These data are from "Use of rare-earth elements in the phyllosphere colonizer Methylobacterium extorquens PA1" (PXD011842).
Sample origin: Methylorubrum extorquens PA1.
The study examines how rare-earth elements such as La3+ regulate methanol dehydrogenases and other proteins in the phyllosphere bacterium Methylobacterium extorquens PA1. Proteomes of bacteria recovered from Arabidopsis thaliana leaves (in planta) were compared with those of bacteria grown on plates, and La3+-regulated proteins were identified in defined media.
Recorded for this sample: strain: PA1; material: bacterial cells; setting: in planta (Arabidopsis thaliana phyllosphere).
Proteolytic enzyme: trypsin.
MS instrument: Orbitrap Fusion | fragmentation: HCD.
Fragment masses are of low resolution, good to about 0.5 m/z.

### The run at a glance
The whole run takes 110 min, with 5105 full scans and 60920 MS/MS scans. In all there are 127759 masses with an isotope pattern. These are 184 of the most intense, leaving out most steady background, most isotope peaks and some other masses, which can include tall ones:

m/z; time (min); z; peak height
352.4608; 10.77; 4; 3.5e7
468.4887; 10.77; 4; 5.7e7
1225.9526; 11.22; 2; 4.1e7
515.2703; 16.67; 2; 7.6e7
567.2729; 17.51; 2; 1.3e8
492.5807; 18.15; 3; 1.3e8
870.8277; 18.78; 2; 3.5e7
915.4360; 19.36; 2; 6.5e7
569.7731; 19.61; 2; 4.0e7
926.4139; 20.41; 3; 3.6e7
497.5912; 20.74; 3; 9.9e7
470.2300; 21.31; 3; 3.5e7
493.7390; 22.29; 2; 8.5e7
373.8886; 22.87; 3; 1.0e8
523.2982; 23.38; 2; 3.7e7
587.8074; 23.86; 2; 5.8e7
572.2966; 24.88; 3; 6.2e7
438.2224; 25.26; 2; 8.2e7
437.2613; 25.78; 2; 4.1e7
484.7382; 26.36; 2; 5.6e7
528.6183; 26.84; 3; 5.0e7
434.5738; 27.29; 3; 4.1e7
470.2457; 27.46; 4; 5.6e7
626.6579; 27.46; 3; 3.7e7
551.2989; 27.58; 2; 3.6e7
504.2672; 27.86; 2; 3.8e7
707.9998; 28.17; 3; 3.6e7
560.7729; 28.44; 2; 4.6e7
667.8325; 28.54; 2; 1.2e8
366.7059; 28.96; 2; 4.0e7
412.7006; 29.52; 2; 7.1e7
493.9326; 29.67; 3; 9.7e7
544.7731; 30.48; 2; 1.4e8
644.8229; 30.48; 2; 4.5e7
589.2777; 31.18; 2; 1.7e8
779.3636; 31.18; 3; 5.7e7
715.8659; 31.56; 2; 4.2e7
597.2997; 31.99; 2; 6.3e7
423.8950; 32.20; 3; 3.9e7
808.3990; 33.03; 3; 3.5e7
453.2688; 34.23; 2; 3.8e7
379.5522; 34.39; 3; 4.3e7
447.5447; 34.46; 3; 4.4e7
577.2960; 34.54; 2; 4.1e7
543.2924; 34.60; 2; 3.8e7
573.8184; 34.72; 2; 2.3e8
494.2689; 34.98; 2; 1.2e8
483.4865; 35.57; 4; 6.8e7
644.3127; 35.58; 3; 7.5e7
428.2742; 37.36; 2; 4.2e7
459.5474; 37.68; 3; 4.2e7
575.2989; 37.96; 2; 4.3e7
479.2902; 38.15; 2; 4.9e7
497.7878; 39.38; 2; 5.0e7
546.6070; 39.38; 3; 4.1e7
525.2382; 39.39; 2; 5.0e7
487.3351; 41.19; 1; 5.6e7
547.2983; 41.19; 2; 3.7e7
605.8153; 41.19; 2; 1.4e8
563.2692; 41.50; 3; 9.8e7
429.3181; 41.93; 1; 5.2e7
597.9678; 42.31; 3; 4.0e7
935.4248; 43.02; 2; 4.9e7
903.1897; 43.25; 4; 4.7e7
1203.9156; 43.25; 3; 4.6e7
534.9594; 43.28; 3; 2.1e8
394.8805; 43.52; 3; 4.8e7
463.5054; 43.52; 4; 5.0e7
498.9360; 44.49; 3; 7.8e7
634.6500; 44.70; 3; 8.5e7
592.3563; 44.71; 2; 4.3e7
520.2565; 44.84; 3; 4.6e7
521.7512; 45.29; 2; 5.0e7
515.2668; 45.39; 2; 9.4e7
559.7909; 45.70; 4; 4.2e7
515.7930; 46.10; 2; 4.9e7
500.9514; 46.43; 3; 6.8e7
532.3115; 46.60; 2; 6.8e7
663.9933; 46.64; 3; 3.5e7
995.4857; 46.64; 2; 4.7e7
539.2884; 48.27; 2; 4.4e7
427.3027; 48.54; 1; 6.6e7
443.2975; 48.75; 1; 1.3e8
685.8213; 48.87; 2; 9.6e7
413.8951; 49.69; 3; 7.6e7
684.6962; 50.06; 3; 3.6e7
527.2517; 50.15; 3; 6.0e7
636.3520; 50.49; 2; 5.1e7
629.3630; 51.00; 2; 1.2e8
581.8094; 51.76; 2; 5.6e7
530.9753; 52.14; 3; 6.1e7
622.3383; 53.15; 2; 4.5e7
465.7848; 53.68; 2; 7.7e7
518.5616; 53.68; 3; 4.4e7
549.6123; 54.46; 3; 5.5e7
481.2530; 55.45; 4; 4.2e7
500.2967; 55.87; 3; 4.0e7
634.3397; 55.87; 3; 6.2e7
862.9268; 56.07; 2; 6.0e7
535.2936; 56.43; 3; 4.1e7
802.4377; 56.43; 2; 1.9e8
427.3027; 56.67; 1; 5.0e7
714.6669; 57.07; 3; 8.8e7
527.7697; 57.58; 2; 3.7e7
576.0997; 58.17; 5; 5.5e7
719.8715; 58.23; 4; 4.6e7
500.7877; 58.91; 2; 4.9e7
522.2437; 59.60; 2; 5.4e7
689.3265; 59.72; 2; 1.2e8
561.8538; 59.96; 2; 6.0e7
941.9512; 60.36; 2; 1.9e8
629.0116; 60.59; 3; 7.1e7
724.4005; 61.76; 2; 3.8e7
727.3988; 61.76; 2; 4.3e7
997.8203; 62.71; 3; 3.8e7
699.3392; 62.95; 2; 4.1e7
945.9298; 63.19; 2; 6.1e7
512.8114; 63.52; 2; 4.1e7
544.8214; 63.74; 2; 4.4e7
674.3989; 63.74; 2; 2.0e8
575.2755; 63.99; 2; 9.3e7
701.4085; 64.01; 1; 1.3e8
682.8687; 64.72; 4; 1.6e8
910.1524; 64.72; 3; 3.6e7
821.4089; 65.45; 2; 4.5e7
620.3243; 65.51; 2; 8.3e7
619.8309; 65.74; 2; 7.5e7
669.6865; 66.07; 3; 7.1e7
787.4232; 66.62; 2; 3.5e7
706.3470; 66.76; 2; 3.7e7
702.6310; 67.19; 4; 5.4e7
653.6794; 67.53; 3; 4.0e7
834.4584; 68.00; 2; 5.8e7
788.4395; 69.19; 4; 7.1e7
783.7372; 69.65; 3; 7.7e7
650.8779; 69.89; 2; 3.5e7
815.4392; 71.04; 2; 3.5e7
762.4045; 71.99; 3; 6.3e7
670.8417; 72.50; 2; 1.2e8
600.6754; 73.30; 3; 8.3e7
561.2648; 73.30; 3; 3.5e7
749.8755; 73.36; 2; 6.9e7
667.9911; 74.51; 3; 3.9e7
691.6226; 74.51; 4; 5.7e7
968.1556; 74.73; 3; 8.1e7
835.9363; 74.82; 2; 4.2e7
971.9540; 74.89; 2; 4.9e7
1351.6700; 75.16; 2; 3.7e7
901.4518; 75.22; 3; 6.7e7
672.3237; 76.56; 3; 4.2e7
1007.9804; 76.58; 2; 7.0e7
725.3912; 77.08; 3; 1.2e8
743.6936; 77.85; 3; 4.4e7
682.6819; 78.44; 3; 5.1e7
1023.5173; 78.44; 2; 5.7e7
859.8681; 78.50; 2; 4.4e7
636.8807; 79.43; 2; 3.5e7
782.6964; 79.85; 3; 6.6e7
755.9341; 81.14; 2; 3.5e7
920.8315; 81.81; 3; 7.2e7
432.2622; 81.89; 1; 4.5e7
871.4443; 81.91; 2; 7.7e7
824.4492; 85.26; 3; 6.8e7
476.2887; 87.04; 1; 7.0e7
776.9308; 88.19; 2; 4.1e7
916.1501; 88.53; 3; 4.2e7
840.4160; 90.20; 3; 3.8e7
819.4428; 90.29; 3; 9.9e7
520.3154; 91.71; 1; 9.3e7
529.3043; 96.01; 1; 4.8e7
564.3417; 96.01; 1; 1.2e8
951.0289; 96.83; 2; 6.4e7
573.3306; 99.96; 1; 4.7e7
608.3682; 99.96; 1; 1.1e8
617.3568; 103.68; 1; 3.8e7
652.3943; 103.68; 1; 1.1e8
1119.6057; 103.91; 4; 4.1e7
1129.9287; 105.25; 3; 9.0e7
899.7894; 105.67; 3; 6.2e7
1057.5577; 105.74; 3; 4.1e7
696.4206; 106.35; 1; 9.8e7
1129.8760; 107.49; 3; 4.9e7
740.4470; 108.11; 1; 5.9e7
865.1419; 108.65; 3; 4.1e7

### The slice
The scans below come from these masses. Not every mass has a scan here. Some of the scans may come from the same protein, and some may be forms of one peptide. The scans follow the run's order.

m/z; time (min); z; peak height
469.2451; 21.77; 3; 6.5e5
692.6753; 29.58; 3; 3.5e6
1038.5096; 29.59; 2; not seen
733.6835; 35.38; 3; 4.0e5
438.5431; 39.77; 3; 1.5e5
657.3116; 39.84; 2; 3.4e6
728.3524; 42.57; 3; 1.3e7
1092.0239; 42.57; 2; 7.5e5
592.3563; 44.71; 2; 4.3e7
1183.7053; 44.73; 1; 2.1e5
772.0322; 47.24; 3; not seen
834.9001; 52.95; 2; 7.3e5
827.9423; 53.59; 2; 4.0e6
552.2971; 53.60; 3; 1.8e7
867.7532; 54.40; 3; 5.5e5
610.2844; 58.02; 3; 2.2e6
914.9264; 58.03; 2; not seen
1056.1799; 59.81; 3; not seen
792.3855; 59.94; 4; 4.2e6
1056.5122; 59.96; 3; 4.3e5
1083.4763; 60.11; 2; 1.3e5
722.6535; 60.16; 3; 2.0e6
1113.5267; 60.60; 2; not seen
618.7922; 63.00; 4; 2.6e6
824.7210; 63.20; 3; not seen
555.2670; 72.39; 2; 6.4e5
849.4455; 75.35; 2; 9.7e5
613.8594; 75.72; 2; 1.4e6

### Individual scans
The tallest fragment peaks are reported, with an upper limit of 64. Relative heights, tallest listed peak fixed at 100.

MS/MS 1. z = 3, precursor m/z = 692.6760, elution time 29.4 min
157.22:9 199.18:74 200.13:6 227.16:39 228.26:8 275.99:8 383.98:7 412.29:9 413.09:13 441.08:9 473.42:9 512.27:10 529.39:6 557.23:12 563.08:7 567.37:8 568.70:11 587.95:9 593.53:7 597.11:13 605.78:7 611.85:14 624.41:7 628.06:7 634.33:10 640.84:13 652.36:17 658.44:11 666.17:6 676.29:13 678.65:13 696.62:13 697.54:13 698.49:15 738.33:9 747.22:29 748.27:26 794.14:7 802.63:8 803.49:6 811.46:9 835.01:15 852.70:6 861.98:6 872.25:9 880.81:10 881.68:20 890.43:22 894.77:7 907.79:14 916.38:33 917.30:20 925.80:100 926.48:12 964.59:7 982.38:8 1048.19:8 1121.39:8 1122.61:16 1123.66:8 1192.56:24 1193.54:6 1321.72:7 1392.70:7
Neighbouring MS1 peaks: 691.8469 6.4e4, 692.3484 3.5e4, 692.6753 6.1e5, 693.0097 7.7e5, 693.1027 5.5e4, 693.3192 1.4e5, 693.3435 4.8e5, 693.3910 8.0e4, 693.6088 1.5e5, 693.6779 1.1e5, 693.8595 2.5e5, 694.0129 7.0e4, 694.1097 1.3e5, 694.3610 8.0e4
Top candidate: LLAGTQTAQAGTSQGYDHTR
Confidence: 90%
Protein: DUF2382 domain-containing protein (BK022_02680, A0A1S1P4M4, Methylorubrum extorquens)
Matched peaks:
* 157.22 = y1-H2O
* 199.18 = a2
* 227.16 = b2
* 275.99 = y2
* 413.09 = y3
* 441.08 = y12+++
* 557.23 = b12++
* 567.37 = b6-NH3
* 597.11 = y11++
* 696.62 = y13++
* 747.22 = y14++
* 916.38 = y18-H2O++
* 925.80 = y18++
* 982.38 = y19++
* 1121.39 = y10
* 1192.56 = y11
* 1193.54 = y11 M+1

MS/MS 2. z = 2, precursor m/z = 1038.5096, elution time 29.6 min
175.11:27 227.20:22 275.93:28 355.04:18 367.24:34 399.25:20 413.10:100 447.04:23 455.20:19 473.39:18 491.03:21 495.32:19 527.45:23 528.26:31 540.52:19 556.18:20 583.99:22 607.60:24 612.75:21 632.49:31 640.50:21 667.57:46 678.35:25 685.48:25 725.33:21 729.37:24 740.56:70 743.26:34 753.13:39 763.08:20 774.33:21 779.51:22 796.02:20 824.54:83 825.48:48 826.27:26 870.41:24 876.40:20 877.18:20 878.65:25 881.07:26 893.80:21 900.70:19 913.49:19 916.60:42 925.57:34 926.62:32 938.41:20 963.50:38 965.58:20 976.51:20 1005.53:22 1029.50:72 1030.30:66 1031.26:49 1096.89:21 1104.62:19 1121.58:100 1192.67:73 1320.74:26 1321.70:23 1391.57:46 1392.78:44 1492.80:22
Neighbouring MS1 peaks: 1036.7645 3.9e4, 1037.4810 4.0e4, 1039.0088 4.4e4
Same neutral mass as scan 1, at another charge and at about the same time. Recurring here: scan 1's b2, y2, y3, y10, y11 and y18++.
Top candidate: LLAGTQTAQAGTSQGYDHTR
Confidence: 99%
Protein: DUF2382 domain-containing protein (BK022_02680, A0A1S1P4M4, Methylorubrum extorquens)
Matched peaks:
* 175.11 = y1
* 227.20 = b2
* 275.93 = y2
* 355.04 = b4
* 413.10 = y3
* 528.26 = y4
* 685.48 = b7
* 876.40 = y7
* 881.07 = y17-H2O++
* 925.57 = y18++
* 938.41 = b10-NH3
* 963.50 = y8
* 1029.50 = precursor-H2O++
* 1121.58 = y10
* 1192.67 = y11
* 1320.74 = y12
* 1321.70 = y12 M+1
* 1391.57 = y13
* 1492.80 = y14

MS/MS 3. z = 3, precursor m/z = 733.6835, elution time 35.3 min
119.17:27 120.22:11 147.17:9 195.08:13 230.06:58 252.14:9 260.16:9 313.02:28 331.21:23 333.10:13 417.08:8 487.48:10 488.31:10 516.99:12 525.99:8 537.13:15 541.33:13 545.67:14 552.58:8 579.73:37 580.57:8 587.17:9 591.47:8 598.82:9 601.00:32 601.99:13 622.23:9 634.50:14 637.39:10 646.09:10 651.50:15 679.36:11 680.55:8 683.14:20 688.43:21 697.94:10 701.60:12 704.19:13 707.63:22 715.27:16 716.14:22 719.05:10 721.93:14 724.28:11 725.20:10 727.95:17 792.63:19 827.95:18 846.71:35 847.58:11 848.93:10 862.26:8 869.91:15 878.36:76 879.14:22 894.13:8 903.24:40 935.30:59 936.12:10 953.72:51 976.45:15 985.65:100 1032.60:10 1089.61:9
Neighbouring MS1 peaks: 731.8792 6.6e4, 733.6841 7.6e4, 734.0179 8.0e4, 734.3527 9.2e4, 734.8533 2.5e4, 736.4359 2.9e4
Top candidate: TQTLTAM[+15.9949]YDNRAEAEAAQAK
Confidence: 99%
Protein: DUF2382 domain-containing protein (BK022_02680, A0A1S1P4M4, Methylorubrum extorquens)
Matched peaks:
* 147.17 = y1
* 230.06 = b2
* 331.21 = b3
* 552.58 = y15+++
* 579.73 = y11++
* 637.39 = y12++
* 688.43 = y7
* 719.05 = y13++
* 727.95 = precursor-H2O+++
* 792.63 = y14++
* 827.95 = y15++
* 878.36 = y16++
* 935.30 = y17++
* 985.65 = y18++

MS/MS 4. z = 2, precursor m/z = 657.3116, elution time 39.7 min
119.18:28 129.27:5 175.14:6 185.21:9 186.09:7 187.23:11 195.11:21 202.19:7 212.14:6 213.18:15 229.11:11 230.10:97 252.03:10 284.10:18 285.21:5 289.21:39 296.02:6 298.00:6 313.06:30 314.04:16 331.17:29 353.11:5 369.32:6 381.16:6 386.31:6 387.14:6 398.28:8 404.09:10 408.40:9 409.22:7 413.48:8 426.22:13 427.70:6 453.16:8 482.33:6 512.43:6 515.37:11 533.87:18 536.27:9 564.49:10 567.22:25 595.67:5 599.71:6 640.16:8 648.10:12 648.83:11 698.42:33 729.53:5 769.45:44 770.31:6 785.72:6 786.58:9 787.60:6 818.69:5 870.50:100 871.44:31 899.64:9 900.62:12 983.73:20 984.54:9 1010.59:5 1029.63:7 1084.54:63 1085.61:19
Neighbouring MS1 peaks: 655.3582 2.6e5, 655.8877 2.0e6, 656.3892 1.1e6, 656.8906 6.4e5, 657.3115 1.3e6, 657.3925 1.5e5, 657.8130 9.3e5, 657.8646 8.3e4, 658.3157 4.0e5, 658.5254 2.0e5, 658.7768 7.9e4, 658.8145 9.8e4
Top candidate: TQTLTAMYDNR
Confidence: 99%
Protein: DUF2382 domain-containing protein (BK022_02680, A0A1S1P4M4, Methylorubrum extorquens)
Matched peaks:
* 175.14 = y1
* 202.19 = a2
* 212.14 = b2-H2O
* 213.18 = b2-NH3
* 230.10 = b2
* 289.21 = y2
* 313.06 = b3-H2O
* 331.17 = b3
* 386.31 = y3-H2O
* 404.09 = y3
* 426.22 = b4-H2O
* 567.22 = y4
* 698.42 = y5
* 729.53 = b7-H2O
* 769.45 = y6
* 770.31 = y6 M+1
* 870.50 = y7
* 871.44 = y7 M+1
* 983.73 = y8
* 984.54 = y8 M+1
* 1084.54 = y9
* 1085.61 = y9 M+1

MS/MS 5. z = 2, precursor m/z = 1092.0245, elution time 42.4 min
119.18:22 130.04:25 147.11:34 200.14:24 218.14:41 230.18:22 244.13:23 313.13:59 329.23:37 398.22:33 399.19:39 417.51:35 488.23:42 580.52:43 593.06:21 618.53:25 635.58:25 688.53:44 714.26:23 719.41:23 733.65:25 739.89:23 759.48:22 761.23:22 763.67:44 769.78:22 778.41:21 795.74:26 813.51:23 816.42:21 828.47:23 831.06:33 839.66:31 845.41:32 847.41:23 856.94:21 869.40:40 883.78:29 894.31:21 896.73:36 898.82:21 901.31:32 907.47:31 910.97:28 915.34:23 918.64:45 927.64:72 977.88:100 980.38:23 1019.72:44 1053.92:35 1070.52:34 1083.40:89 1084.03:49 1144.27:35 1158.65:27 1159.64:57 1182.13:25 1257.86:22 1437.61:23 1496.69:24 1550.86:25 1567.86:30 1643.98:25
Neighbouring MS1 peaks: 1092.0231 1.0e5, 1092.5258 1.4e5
Against scan 3, this peptide measures about 15.99 Da lighter. Shared peaks include that scan's b2, y1 and y7. Moved by the same mass, divided by the ion's charge: scan 3's y18++ to 977.88.
Top candidate: TQTLTAMYDNRAEAEAAQAK
Confidence: 90%
Protein: DUF2382 domain-containing protein (BK022_02680, A0A1S1P4M4, Methylorubrum extorquens)
Matched peaks:
* 130.04 = y1-NH3
* 147.11 = y1
* 200.14 = y2-H2O
* 218.14 = y2
* 230.18 = b2
* 313.13 = b3-H2O
* 399.19 = y4-H2O
* 488.23 = y5
* 688.53 = y7
* 719.41 = a7
* 977.88 = y18++
* 1083.40 = precursor-H2O++
* 1158.65 = y11
* 1567.86 = y14

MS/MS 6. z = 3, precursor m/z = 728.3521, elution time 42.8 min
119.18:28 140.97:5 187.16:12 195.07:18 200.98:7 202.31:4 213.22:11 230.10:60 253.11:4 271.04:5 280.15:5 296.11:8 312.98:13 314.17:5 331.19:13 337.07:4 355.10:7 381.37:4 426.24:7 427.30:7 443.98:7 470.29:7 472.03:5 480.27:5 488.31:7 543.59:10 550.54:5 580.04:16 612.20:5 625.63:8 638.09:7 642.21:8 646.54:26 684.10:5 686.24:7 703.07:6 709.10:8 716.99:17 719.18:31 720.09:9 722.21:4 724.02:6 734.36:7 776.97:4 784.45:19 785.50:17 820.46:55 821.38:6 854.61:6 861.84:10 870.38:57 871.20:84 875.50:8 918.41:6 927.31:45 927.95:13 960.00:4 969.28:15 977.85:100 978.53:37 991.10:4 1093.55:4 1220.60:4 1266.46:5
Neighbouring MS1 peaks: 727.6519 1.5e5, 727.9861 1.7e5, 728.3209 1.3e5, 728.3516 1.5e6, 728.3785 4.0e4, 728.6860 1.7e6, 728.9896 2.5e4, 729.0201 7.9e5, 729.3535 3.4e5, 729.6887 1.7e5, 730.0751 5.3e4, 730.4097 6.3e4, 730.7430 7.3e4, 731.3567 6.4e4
The same neutral mass as scan 5, at another charge and at about the same time. Shared peaks include scan 5's b2, y5 and y18++.
Top candidate: TQTLTAMYDNRAEAEAAQAK
Confidence: 90%
Protein: DUF2382 domain-containing protein (BK022_02680, A0A1S1P4M4, Methylorubrum extorquens)
Matched peaks:
* 213.22 = b2-NH3
* 230.10 = b2
* 331.19 = b3
* 426.24 = b4-H2O
* 470.29 = y5-H2O
* 488.31 = y5
* 580.04 = y11++
* 684.10 = b12++
* 719.18 = y13++
* 861.84 = y16-H2O++ or y16-NH3++
* 870.38 = y16++
* 927.31 = y17++
* 977.85 = y18++

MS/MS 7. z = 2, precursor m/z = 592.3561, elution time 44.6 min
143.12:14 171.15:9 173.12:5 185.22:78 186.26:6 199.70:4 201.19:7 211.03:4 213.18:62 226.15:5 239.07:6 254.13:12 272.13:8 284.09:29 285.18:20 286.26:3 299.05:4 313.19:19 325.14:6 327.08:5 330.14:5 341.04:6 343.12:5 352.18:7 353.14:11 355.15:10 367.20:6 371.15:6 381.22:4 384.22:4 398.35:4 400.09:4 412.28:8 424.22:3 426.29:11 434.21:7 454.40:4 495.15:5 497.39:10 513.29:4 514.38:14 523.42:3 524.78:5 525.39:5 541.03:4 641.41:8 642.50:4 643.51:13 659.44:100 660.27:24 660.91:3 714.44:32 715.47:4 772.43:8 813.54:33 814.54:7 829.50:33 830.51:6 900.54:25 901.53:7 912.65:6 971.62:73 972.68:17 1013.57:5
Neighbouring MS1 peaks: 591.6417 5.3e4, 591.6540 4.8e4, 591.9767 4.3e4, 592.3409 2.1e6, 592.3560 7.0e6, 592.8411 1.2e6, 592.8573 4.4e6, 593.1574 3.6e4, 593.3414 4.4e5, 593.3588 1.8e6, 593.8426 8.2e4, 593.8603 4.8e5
Top candidate: LVAAGIPQSSIK
Confidence: 99%
Protein: DUF2382 domain-containing protein (BK022_02680, A0A1S1P4M4, Methylorubrum extorquens)
Matched peaks:
* 185.22 = a2
* 213.18 = b2
* 284.09 = b3
* 355.15 = b4
* 384.22 = a5
* 412.28 = b5
* 434.21 = y4
* 497.39 = a6
* 525.39 = b6
* 641.41 = y6-H2O
* 642.50 = y6-H2O M+1
* 659.44 = y6
* 660.27 = y6 M+1
* 772.43 = y7
* 829.50 = y8
* 830.51 = y8 M+1
* 900.54 = y9
* 901.53 = y9 M+1
* 971.62 = y10
* 972.68 = y10 M+1

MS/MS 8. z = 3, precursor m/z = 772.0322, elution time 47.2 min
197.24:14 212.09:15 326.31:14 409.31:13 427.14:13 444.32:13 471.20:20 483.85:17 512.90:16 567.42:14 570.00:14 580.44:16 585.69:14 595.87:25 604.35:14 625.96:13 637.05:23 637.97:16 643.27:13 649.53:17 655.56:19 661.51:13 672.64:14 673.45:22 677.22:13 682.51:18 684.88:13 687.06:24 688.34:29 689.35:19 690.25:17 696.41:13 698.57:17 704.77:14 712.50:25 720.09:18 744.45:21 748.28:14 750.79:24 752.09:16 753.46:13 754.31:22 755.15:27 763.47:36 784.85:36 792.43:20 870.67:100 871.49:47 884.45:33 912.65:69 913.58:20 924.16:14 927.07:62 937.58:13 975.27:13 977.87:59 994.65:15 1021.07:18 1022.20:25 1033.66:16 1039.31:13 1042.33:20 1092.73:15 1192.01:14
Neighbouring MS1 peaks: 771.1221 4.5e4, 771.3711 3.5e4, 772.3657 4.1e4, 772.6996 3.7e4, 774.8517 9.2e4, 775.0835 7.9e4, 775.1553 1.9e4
Relative to scan 6, the neutral mass is about 131.04 Da heavier. The peaks in common include that scan's y16++, y17++ and y18++. Shifted by that mass, divided by the ion's charge: that scan's y13++ to 784.85 (y14++ here).
Top candidate: MTQTLTAMYDNRAEAEAAQAK
Confidence: 90%
Protein: DUF2382 domain-containing protein (BK022_02680, A0A1S1P4M4, Methylorubrum extorquens)
Matched peaks:
* 409.31 = y8++
* 688.34 = y7
* 784.85 = y14++
* 870.67 = y16++
* 927.07 = y17++
* 977.87 = y18++

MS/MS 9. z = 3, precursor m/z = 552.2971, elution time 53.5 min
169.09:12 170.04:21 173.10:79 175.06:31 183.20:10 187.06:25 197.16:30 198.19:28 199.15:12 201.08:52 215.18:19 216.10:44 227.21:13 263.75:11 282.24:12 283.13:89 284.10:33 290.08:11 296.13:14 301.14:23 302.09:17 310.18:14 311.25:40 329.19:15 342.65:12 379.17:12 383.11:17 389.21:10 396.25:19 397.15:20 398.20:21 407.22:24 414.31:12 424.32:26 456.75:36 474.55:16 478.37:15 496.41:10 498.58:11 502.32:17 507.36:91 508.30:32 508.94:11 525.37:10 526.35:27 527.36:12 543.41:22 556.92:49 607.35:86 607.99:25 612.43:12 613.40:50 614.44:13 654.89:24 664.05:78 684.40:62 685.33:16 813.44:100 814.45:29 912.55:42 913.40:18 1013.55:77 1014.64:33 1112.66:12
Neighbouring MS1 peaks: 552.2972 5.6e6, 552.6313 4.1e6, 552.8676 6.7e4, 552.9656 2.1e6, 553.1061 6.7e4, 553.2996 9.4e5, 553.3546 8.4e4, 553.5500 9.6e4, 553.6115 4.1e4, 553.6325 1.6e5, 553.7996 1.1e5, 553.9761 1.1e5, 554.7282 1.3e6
Top candidate: GGTLLTVTVEASHVDR
Confidence: 99%
Protein: DUF2382 domain-containing protein (BK022_02680, A0A1S1P4M4, Methylorubrum extorquens)
Matched peaks:
* 175.06 = y1
* 216.10 = b3
* 263.75 = y4++
* 290.08 = y2
* 311.25 = b4-H2O
* 329.19 = b4
* 389.21 = y3
* 407.22 = y7++
* 414.31 = a5
* 424.32 = b5-H2O
* 456.75 = y8++
* 507.36 = y9++
* 525.37 = b6-H2O
* 526.35 = y4
* 527.36 = y4 M+1
* 543.41 = b6
* 556.92 = y10++
* 607.35 = y11++
* 613.40 = y5
* 664.05 = y12++
* 684.40 = y6
* 685.33 = y6 M+1
* 813.44 = y7
* 814.45 = y7 M+1
* 912.55 = y8
* 913.40 = y8 M+1
* 1013.55 = y9
* 1014.64 = y9 M+1
* 1112.66 = y10

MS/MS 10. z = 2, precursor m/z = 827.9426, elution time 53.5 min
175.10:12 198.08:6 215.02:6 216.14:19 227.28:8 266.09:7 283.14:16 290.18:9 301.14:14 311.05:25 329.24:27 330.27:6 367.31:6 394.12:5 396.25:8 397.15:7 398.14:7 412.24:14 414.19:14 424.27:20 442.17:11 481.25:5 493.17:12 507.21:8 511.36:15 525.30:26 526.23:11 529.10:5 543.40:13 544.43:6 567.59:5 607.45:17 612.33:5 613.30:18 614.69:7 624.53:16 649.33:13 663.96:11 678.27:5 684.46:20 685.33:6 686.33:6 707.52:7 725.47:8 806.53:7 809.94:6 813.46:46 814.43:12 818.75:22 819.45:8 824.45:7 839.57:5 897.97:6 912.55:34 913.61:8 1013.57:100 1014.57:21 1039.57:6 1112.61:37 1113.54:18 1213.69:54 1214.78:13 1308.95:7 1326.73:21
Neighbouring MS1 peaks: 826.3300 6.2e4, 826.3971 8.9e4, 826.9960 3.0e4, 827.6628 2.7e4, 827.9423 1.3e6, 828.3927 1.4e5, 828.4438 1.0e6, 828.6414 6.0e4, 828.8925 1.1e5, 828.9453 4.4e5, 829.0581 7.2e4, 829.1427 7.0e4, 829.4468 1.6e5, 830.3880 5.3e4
The same neutral mass as scan 9, at another charge and at about the same time. Recurring here: scan 9's y5, y6, y7, y8, y9, y10, y11++ and y12++.
Top candidate: GGTLLTVTVEASHVDR
Confidence: 99%
Protein: DUF2382 domain-containing protein (BK022_02680, A0A1S1P4M4, Methylorubrum extorquens)
Matched peaks:
* 175.10 = y1
* 198.08 = b3-H2O
* 216.14 = b3
* 290.18 = y2
* 329.24 = b4
* 424.27 = b5-H2O
* 525.30 = b6-H2O
* 543.40 = b6
* 544.43 = b6 M+1
* 607.45 = y11++
* 613.30 = y5
* 624.53 = b7-H2O
* 663.96 = y12++
* 684.46 = y6
* 685.33 = y6 M+1
* 725.47 = b8-H2O
* 813.46 = y7
* 814.43 = y7 M+1
* 824.45 = b9-H2O
* 912.55 = y8
* 913.61 = y8 M+1
* 1013.57 = y9
* 1014.57 = y9 M+1
* 1112.61 = y10
* 1113.54 = y10 M+1
* 1213.69 = y11
* 1214.78 = y11 M+1
* 1326.73 = y12

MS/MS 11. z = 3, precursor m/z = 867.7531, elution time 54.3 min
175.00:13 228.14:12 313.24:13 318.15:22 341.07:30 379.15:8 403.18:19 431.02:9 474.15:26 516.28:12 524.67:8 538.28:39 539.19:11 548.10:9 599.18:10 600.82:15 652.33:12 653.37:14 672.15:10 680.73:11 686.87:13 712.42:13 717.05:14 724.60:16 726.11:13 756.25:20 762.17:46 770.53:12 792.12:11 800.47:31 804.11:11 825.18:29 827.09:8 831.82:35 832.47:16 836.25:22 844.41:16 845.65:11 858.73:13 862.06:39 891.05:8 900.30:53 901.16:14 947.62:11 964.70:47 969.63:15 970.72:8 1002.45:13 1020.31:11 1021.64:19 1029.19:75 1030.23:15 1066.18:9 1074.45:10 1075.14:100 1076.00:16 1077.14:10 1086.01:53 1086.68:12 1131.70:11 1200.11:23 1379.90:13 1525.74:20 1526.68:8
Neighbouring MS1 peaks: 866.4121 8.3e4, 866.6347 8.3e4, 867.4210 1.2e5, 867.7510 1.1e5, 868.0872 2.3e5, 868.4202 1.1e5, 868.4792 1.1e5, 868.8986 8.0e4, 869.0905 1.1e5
Top candidate: AMDILEEHGSVDLDEREATWRK via the M+1 peak
Confidence: 90%
Protein: DUF2382 domain-containing protein (BK022_02680, A0A1S1P4M4, Methylorubrum extorquens)
Matched peaks:
* 175.00 = a2
* 318.15 = b3
* 516.28 = a5
* 538.28 = y8++
* 652.33 = y10++
* 762.17 = y19+++
* 800.47 = y20+++
* 831.82 = y14++
* 891.05 = y15-H2O++
* 900.30 = y15++
* 964.70 = y16++
* 1029.19 = y17++
* 1086.01 = y18++
* 1525.74 = b14
* 1526.68 = b14 M+1

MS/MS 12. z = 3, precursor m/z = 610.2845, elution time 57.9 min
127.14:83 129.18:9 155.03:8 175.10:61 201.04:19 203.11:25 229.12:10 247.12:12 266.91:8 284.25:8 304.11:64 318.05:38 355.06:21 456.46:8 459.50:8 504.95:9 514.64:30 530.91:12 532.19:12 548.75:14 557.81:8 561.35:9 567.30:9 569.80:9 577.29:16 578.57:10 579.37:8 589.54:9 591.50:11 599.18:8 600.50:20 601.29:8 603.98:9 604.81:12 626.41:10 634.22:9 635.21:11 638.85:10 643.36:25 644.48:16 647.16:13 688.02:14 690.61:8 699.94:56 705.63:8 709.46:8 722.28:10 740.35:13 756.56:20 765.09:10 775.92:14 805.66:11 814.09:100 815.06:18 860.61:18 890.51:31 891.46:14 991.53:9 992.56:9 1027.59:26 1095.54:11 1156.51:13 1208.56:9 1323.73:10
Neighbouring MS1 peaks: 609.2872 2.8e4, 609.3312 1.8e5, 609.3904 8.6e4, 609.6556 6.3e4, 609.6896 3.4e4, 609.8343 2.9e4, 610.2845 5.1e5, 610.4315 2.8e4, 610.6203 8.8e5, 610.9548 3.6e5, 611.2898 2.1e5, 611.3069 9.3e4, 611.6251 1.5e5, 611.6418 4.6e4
Top candidate: AMDILEEHGSVDLDER
Confidence: 99%
Protein: DUF2382 domain-containing protein (BK022_02680, A0A1S1P4M4, Methylorubrum extorquens)
Matched peaks:
* 175.10 = y1
* 203.11 = b2
* 266.91 = y4++
* 304.11 = y2
* 318.05 = b3
* 514.64 = y9++
* 532.19 = y4
* 569.80 = y10-H2O++
* 634.22 = y11-H2O++
* 643.36 = y11++
* 647.16 = y5
* 690.61 = y12-H2O++
* 699.94 = y12++
* 705.63 = b13++
* 756.56 = y13++
* 814.09 = y14++
* 890.51 = y8
* 891.46 = y8 M+1
* 1027.59 = y9
* 1156.51 = y10

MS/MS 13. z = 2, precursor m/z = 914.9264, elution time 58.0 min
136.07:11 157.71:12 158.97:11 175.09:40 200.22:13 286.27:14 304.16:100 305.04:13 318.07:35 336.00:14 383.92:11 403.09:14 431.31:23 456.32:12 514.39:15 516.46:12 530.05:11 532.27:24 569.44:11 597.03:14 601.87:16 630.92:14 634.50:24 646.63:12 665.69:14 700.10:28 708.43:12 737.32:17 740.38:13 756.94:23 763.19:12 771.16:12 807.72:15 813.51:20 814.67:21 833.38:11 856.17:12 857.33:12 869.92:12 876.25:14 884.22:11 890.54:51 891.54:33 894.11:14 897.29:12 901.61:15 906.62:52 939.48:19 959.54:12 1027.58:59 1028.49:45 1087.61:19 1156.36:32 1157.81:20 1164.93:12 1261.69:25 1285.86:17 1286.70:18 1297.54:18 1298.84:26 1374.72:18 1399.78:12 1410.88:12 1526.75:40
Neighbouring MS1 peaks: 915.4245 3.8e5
The same neutral mass as scan 12, at another charge and at about the same time. Recurring here: that scan's b3, y2, y4, y8, y9, y9++, y10 and y12++.
Top candidate: AMDILEEHGSVDLDER
Confidence: 99%
Protein: DUF2382 domain-containing protein (BK022_02680, A0A1S1P4M4, Methylorubrum extorquens)
Matched peaks:
* 175.09 = y1 or a2
* 304.16 = y2
* 318.07 = b3
* 431.31 = b4
* 514.39 = y9++
* 532.27 = y4
* 700.10 = y12++
* 833.38 = y7
* 890.54 = y8
* 891.54 = y8 M+1
* 939.48 = b8
* 1027.58 = y9
* 1028.49 = y9 M+1
* 1156.36 = y10
* 1297.54 = b12

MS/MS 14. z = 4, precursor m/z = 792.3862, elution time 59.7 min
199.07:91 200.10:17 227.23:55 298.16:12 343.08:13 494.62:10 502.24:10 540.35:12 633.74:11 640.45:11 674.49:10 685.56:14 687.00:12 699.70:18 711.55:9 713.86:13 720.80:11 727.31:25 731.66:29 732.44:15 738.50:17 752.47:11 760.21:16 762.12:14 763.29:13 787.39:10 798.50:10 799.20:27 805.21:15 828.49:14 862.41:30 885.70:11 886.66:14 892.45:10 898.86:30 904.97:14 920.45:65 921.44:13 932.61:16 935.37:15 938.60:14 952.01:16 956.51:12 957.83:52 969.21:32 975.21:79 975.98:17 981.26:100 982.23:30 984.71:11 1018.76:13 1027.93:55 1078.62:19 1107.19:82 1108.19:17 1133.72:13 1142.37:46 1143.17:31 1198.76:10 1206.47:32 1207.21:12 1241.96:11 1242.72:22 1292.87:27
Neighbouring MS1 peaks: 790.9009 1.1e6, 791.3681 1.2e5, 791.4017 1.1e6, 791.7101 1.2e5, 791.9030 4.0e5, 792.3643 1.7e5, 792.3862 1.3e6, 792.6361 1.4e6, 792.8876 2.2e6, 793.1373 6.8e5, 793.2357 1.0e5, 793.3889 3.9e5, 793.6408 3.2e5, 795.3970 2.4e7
Compared with scan 1, this peptide measures about 1090.51 Da heavier. The peaks in common include that scan's b2. Shifted by that mass, divided by the ion's charge: that scan's y11++ to 1142.37 (y21++ here), y13++ to 1241.96 (y23++ here).
Top candidate: LLAGTQTAQAGTSQGYDHTRDEGGFWASLK
Confidence: 90%
Protein: DUF2382 domain-containing protein (BK022_02680, A0A1S1P4M4, Methylorubrum extorquens)
Matched peaks:
* 199.07 = a2
* 227.23 = b2
* 298.16 = b3
* 685.56 = b7 or y18+++
* 687.00 = b20+++
* 738.50 = b8-H2O or y20+++
* 752.47 = y13++
* 981.26 = y28+++
* 1018.76 = y29+++ or y18-H2O++
* 1027.93 = y18++
* 1142.37 = y21++
* 1206.47 = y22++
* 1241.96 = y23++

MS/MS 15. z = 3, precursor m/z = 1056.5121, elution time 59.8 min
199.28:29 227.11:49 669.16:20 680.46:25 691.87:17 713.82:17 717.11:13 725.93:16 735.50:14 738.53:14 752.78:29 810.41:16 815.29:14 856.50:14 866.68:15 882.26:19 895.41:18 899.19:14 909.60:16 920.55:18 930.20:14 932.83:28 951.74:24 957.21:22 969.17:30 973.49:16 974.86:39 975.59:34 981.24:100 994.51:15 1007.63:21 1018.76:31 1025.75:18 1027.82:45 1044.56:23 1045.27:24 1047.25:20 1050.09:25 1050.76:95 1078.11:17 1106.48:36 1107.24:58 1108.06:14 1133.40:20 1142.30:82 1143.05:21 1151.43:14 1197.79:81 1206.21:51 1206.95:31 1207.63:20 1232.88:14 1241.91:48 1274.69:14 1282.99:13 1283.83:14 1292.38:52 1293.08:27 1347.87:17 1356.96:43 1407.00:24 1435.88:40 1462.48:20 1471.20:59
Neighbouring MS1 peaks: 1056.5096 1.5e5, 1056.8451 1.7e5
Top candidate: LLAGTQTAQAGTSQGYDHTRDEGGFWASLK via the M+1 peak
Confidence: 85%
Protein: DUF2382 domain-containing protein (BK022_02680, A0A1S1P4M4, Methylorubrum extorquens)
Matched peaks:
* 199.28 = a2
* 227.11 = b2
* 951.74 = b19++
* 957.21 = y27+++
* 981.24 = y28+++
* 994.51 = y9
* 1007.63 = b29+++
* 1018.76 = y29+++
* 1027.82 = y18++
* 1078.11 = y19++ or b21-H2O++
* 1106.48 = y20++
* 1142.30 = y21++
* 1151.43 = b22++
* 1206.21 = y22++
* 1241.91 = y23++
* 1292.38 = y24++
* 1407.00 = y26++

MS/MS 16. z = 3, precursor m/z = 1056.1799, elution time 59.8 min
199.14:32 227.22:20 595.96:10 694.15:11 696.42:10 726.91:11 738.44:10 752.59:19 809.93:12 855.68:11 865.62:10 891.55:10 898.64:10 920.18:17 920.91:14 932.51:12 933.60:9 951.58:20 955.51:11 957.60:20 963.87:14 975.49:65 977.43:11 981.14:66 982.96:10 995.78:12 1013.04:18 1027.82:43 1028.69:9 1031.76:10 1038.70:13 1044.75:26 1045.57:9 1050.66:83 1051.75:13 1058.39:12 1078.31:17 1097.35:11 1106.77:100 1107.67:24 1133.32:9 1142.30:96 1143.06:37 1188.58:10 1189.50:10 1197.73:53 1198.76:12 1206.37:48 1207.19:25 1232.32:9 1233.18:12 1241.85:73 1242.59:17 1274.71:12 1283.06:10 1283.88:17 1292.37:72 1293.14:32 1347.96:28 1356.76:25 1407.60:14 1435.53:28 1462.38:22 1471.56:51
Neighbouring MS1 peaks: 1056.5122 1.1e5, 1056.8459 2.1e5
Same neutral mass as scan 14, in a different charge state and at about the same time. Recurring here: that scan's b2, y13++, y18++, y21++, y22++, y23++ and y28+++.
Top candidate: LLAGTQTAQAGTSQGYDHTRDEGGFWASLK
Confidence: 99%
Protein: DUF2382 domain-containing protein (BK022_02680, A0A1S1P4M4, Methylorubrum extorquens)
Matched peaks:
* 199.14 = a2
* 227.22 = b2
* 738.44 = b8-H2O or y20+++
* 752.59 = y13++
* 809.93 = y14++
* 865.62 = y8
* 891.55 = y15++
* 920.18 = y16++
* 951.58 = b19++
* 955.51 = b10
* 977.43 = y9-NH3
* 981.14 = y28+++
* 1027.82 = y18++
* 1078.31 = y19++ or b21-H2O++
* 1106.77 = y20++
* 1142.30 = y21++
* 1206.37 = y22++
* 1241.85 = y23++
* 1292.37 = y24++
* 1435.53 = y27++

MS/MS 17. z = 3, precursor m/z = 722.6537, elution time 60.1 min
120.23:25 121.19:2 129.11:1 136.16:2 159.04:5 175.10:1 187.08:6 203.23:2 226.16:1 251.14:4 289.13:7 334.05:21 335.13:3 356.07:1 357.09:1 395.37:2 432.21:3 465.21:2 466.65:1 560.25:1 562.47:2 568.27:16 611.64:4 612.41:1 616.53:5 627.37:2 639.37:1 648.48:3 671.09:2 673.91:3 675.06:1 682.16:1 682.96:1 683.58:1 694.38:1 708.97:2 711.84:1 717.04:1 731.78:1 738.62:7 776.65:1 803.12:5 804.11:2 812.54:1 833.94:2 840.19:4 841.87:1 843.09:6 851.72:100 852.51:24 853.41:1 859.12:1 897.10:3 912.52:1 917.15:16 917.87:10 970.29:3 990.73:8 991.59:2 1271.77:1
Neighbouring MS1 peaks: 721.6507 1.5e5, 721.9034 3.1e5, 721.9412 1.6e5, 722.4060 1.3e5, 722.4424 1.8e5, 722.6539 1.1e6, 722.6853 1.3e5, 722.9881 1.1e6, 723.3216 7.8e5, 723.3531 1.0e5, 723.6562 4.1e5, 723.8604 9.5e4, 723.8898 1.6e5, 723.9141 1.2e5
Top candidate: DAFMPEEDRYTYSEGLSR
Confidence: 99%
Protein: DUF2382 domain-containing protein (BK022_02680, A0A1S1P4M4, Methylorubrum extorquens)
Matched peaks:
* 120.23 = imm(F)
* 159.04 = a2
* 187.08 = b2
* 334.05 = b3
* 432.21 = y4
* 568.27 = y14+++
* 611.64 = y15+++
* 616.53 = y10++
* 648.48 = y6
* 673.91 = y11++
* 738.62 = y12++
* 851.72 = y14++
* 917.15 = y15++
* 990.73 = y16++

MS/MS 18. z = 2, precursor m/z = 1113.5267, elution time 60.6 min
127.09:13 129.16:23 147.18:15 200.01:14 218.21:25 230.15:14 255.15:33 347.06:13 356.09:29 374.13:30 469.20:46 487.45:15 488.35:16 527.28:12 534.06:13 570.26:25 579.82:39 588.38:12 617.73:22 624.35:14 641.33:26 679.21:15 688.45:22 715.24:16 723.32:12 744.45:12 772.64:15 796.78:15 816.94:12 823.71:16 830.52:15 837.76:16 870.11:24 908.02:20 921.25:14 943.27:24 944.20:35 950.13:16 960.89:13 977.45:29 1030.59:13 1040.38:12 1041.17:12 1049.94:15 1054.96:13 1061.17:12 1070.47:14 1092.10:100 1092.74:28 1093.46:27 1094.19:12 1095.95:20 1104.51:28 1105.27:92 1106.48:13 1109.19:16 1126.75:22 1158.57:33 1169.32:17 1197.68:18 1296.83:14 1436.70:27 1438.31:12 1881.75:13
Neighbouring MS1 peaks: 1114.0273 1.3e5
Against scan 6, this peptide measures about 43.00 Da heavier. Shared peaks include that scan's y5, y11++ and y18++. Shifted by that mass: that scan's b3 to 374.13.
Top candidate: [+43.0058]-TQTLTAMYDNRAEAEAAQAK
Confidence: 90%
Protein: DUF2382 domain-containing protein (BK022_02680, A0A1S1P4M4, Methylorubrum extorquens)
Matched peaks:
* 129.16 = y1-H2O
* 147.18 = y1
* 218.21 = y2
* 255.15 = b2-H2O
* 356.09 = b3-H2O
* 374.13 = b3
* 469.20 = b4-H2O
* 487.45 = b4
* 488.35 = y5
* 570.26 = b5-H2O
* 579.82 = y11++
* 588.38 = b5
* 641.33 = b6-H2O
* 688.45 = y7
* 977.45 = y18++
* 1040.38 = a9 or b19++
* 1104.51 = precursor-H2O++
* 1158.57 = y11
* 1436.70 = y13

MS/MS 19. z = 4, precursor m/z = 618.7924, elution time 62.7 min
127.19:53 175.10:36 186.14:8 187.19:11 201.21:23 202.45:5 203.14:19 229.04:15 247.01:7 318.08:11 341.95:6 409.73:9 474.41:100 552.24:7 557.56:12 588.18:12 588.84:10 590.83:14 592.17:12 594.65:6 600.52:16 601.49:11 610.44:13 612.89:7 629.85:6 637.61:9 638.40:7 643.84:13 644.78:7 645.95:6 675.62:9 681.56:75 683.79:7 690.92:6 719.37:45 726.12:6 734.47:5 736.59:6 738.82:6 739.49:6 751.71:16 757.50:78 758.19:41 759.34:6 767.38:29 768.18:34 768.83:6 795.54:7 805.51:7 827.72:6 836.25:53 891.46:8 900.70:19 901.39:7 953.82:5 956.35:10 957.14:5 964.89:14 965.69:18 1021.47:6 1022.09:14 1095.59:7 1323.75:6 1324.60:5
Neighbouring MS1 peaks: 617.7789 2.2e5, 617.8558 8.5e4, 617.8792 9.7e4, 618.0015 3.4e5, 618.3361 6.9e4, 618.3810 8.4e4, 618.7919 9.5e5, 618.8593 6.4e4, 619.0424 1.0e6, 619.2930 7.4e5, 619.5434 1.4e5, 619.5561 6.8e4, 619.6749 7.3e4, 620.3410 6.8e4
Against scan 13, the neutral mass is about 643.30 Da heavier. The peaks in common include that scan's b3. Shifted by that mass, divided by the ion's charge: that scan's y9++ to 836.25 (y14++ here), y12++ to 1021.47 (y17++ here).
Top candidate: AMDILEEHGSVDLDEREATWR
Confidence: 99%
Protein: DUF2382 domain-containing protein (BK022_02680, A0A1S1P4M4, Methylorubrum extorquens)
Matched peaks:
* 175.10 = y1
* 203.14 = b2
* 318.08 = b3
* 409.73 = y6++
* 474.41 = y7++
* 557.56 = y14+++
* 588.18 = y9++
* 592.17 = b11++
* 643.84 = y16+++
* 681.56 = y17+++
* 719.37 = y18+++
* 738.82 = y12++
* 757.50 = y19+++
* 767.38 = y13++
* 836.25 = y14++
* 891.46 = y15-H2O++
* 900.70 = y15++
* 956.35 = y16-H2O++ or y16-NH3++
* 964.89 = y16++
* 1021.47 = y17++

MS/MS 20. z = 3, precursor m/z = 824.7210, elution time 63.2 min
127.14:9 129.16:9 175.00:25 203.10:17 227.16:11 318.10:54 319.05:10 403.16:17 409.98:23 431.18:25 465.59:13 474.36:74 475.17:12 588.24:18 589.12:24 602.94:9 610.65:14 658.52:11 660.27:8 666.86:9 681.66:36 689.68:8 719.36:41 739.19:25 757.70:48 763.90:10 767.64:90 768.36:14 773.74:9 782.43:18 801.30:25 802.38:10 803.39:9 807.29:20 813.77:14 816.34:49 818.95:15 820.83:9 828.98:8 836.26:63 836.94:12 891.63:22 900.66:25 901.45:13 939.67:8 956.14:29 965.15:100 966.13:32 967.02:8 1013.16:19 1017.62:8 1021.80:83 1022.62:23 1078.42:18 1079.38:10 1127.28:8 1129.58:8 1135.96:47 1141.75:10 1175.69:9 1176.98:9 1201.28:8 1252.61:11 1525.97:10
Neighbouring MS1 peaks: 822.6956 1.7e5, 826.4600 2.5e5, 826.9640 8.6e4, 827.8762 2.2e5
Same neutral mass as scan 19, in a different charge state and at about the same time. Shared peaks include that scan's y13++, y14++, y15++, y16++, y17++, y17+++, y18+++ and y19+++.
Top candidate: AMDILEEHGSVDLDEREATWR
Confidence: 99%
Protein: DUF2382 domain-containing protein (BK022_02680, A0A1S1P4M4, Methylorubrum extorquens)
Matched peaks:
* 175.00 = y1 or a2
* 203.10 = b2
* 318.10 = b3
* 403.16 = a4
* 409.98 = y6++
* 431.18 = b4
* 474.36 = y7++
* 588.24 = y9++
* 681.66 = y17+++
* 719.36 = y18+++
* 739.19 = y12++
* 757.70 = y19+++
* 767.64 = y13++
* 801.30 = y20+++ or y6-NH3
* 836.26 = y14++
* 891.63 = y15-H2O++
* 900.66 = y15++
* 956.14 = y16-H2O++
* 965.15 = y16++
* 1021.80 = y17++
* 1078.42 = y18++
* 1135.96 = y19++
* 1175.69 = y9
* 1201.28 = y20++

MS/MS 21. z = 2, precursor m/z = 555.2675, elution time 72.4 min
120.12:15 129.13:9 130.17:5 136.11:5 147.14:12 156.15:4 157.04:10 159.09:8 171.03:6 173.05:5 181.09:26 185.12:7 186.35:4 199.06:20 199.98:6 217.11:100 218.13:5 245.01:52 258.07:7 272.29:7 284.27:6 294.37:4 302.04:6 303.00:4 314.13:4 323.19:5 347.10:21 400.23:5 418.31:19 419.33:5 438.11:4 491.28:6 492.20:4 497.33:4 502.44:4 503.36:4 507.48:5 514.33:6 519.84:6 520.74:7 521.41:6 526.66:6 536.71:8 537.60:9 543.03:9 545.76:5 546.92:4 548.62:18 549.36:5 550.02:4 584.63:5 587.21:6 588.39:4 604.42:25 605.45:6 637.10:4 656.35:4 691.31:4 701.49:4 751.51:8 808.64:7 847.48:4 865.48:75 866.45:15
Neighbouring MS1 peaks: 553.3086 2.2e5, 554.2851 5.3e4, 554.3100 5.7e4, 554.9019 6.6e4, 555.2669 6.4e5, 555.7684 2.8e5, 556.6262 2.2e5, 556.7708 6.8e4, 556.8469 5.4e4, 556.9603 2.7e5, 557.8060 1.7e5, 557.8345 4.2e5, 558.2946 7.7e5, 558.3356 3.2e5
Top candidate: DEGGFWASLK
Confidence: 99%
Protein: DUF2382 domain-containing protein (BK022_02680, A0A1S1P4M4, Methylorubrum extorquens)
Matched peaks:
* 120.12 = imm(F)
* 129.13 = y1-H2O
* 147.14 = y1
* 159.09 = imm(W)
* 217.11 = a2
* 245.01 = b2
* 284.27 = b3-H2O
* 302.04 = b3
* 347.10 = y3
* 400.23 = y4-H2O
* 418.31 = y4
* 419.33 = y4 M+1
* 604.42 = y5
* 605.45 = y5 M+1
* 751.51 = y6
* 847.48 = y8-H2O
* 865.48 = y8
* 866.45 = y8 M+1

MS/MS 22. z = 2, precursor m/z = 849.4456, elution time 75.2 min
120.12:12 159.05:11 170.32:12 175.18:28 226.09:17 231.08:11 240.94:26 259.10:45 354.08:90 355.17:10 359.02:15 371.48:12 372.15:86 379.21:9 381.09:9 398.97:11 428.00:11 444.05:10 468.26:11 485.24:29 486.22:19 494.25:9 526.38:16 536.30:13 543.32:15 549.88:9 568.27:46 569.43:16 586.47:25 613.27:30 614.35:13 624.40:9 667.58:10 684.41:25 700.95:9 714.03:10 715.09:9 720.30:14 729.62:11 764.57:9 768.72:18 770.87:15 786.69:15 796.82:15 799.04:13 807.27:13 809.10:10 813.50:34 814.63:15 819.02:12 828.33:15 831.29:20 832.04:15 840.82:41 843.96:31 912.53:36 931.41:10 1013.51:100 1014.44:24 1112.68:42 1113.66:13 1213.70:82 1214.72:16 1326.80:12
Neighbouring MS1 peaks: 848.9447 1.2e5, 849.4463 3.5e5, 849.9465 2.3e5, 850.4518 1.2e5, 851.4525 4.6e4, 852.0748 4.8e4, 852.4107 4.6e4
Against scan 10, the neutral mass is about 43.01 Da heavier. Recurring here: that scan's y5, y6, y7, y8, y9, y10, y11 and y12. Shifted by that mass: scan 10's b3 to 259.10, b4 to 372.15, b6 to 586.47.
Top candidate: [+43.0058]-GGTLLTVTVEASHVDR
Confidence: 80%
Protein: DUF2382 domain-containing protein (BK022_02680, A0A1S1P4M4, Methylorubrum extorquens), if the peptide is right
Matched peaks:
* 175.18 = y1
* 231.08 = a3
* 259.10 = b3
* 354.08 = b4-H2O
* 355.17 = b4-H2O M+1
* 372.15 = b4
* 485.24 = b5
* 526.38 = y4
* 568.27 = b6-H2O
* 569.43 = b6-H2O M+1
* 586.47 = b6
* 613.27 = y5
* 614.35 = y5 M+1
* 667.58 = b7-H2O
* 684.41 = y6
* 786.69 = b8
* 813.50 = y7
* 814.63 = y7 M+1
* 840.82 = precursor-H2O++
* 912.53 = y8
* 1013.51 = y9
* 1014.44 = y9 M+1
* 1112.68 = y10
* 1113.66 = y10 M+1
* 1213.70 = y11
* 1214.72 = y11 M+1
* 1326.80 = y12

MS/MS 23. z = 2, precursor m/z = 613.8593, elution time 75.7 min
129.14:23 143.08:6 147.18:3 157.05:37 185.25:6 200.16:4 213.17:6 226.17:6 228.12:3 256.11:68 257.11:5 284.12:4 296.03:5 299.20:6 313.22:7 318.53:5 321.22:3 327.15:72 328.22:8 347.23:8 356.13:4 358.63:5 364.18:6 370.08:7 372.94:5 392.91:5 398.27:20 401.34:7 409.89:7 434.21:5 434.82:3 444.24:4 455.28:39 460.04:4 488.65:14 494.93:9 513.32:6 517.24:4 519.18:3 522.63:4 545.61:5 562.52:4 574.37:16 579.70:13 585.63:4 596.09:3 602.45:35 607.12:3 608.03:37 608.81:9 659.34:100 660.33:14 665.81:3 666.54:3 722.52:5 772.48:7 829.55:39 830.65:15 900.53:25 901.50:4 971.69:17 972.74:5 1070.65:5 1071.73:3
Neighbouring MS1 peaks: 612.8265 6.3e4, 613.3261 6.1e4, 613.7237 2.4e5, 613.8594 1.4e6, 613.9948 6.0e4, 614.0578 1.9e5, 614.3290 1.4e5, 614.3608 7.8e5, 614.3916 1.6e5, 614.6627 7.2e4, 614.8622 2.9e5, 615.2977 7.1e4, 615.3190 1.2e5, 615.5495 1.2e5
Relative to scan 7, this peptide measures about 43.01 Da heavier. The peaks in common include that scan's y4, y6, y7, y8, y9 and y10. Moved by the same mass: scan 7's b2 to 256.11, b3 to 327.15, b4 to 398.27, b5 to 455.28.
Top candidate: [+43.0058]-LVAAGIPQSSIK
Confidence: 90%
Protein: DUF2382 domain-containing protein (BK022_02680, A0A1S1P4M4, Methylorubrum extorquens)
Matched peaks:
* 129.14 = a1 or y1-H2O
* 147.18 = y1
* 157.05 = b1
* 228.12 = a2
* 256.11 = b2
* 299.20 = a3
* 327.15 = b3
* 347.23 = y3
* 398.27 = b4
* 434.21 = y4
* 455.28 = b5
* 659.34 = y6
* 660.33 = y6 M+1
* 772.48 = y7
* 829.55 = y8
* 830.65 = y8 M+1
* 900.53 = y9
* 901.50 = y9 M+1
* 971.69 = y10
* 972.74 = y10 M+1
* 1070.65 = y11
* 1071.73 = y11 M+1

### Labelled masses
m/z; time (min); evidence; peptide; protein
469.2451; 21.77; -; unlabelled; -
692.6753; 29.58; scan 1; LLAGTQTAQAGTSQGYDHTR; DUF2382 domain-containing protein (A0A1S1P4M4)
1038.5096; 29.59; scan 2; LLAGTQTAQAGTSQGYDHTR; DUF2382 domain-containing protein (A0A1S1P4M4)
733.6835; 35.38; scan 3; TQTLTAM[+15.9949]YDNRAEAEAAQAK; DUF2382 domain-containing protein (A0A1S1P4M4)
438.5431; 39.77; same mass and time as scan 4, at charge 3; TQTLTAMYDNR; DUF2382 domain-containing protein (A0A1S1P4M4)
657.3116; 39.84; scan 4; TQTLTAMYDNR; DUF2382 domain-containing protein (A0A1S1P4M4)
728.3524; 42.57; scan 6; TQTLTAMYDNRAEAEAAQAK; DUF2382 domain-containing protein (A0A1S1P4M4)
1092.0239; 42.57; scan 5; TQTLTAMYDNRAEAEAAQAK; DUF2382 domain-containing protein (A0A1S1P4M4)
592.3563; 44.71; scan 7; LVAAGIPQSSIK; DUF2382 domain-containing protein (A0A1S1P4M4)
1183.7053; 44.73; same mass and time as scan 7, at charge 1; LVAAGIPQSSIK; DUF2382 domain-containing protein (A0A1S1P4M4)
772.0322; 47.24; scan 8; MTQTLTAMYDNRAEAEAAQAK; DUF2382 domain-containing protein (A0A1S1P4M4)
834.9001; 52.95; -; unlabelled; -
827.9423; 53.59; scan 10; GGTLLTVTVEASHVDR; DUF2382 domain-containing protein (A0A1S1P4M4)
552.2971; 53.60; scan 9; GGTLLTVTVEASHVDR; DUF2382 domain-containing protein (A0A1S1P4M4)
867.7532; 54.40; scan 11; AMDILEEHGSVDLDEREATWRK via the M+1 peak; DUF2382 domain-containing protein (A0A1S1P4M4)
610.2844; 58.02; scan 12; AMDILEEHGSVDLDER; DUF2382 domain-containing protein (A0A1S1P4M4)
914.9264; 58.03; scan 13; AMDILEEHGSVDLDER; DUF2382 domain-containing protein (A0A1S1P4M4)
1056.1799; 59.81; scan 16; LLAGTQTAQAGTSQGYDHTRDEGGFWASLK; DUF2382 domain-containing protein (A0A1S1P4M4)
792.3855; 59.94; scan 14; LLAGTQTAQAGTSQGYDHTRDEGGFWASLK; DUF2382 domain-containing protein (A0A1S1P4M4)
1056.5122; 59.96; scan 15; LLAGTQTAQAGTSQGYDHTRDEGGFWASLK via the M+1 peak; DUF2382 domain-containing protein (A0A1S1P4M4)
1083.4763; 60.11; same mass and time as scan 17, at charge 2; DAFMPEEDRYTYSEGLSR; DUF2382 domain-containing protein (A0A1S1P4M4)
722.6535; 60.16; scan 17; DAFMPEEDRYTYSEGLSR; DUF2382 domain-containing protein (A0A1S1P4M4)
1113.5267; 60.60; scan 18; [+43.0058]-TQTLTAMYDNRAEAEAAQAK; DUF2382 domain-containing protein (A0A1S1P4M4)
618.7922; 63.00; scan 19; AMDILEEHGSVDLDEREATWR; DUF2382 domain-containing protein (A0A1S1P4M4)
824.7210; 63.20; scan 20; AMDILEEHGSVDLDEREATWR; DUF2382 domain-containing protein (A0A1S1P4M4)
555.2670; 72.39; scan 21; DEGGFWASLK; DUF2382 domain-containing protein (A0A1S1P4M4)
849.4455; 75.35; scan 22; [+43.0058]-GGTLLTVTVEASHVDR (uncertain); DUF2382 domain-containing protein (A0A1S1P4M4), if the peptide is right
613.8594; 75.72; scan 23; [+43.0058]-LVAAGIPQSSIK; DUF2382 domain-containing protein (A0A1S1P4M4)

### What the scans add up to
- Scans 1, 2, 3, 4, 5, 6, 7, 8, 9, 10, 11, 12, 13, 14, 15, 16, 17, 18, 19, 20, 21 and 23: 12 peptides of DUF2382 domain-containing protein (BK022_02680, A0A1S1P4M4, Methylorubrum extorquens). These scans cover residues 1-119 of its 294 residues. Scan 22 may belong here too.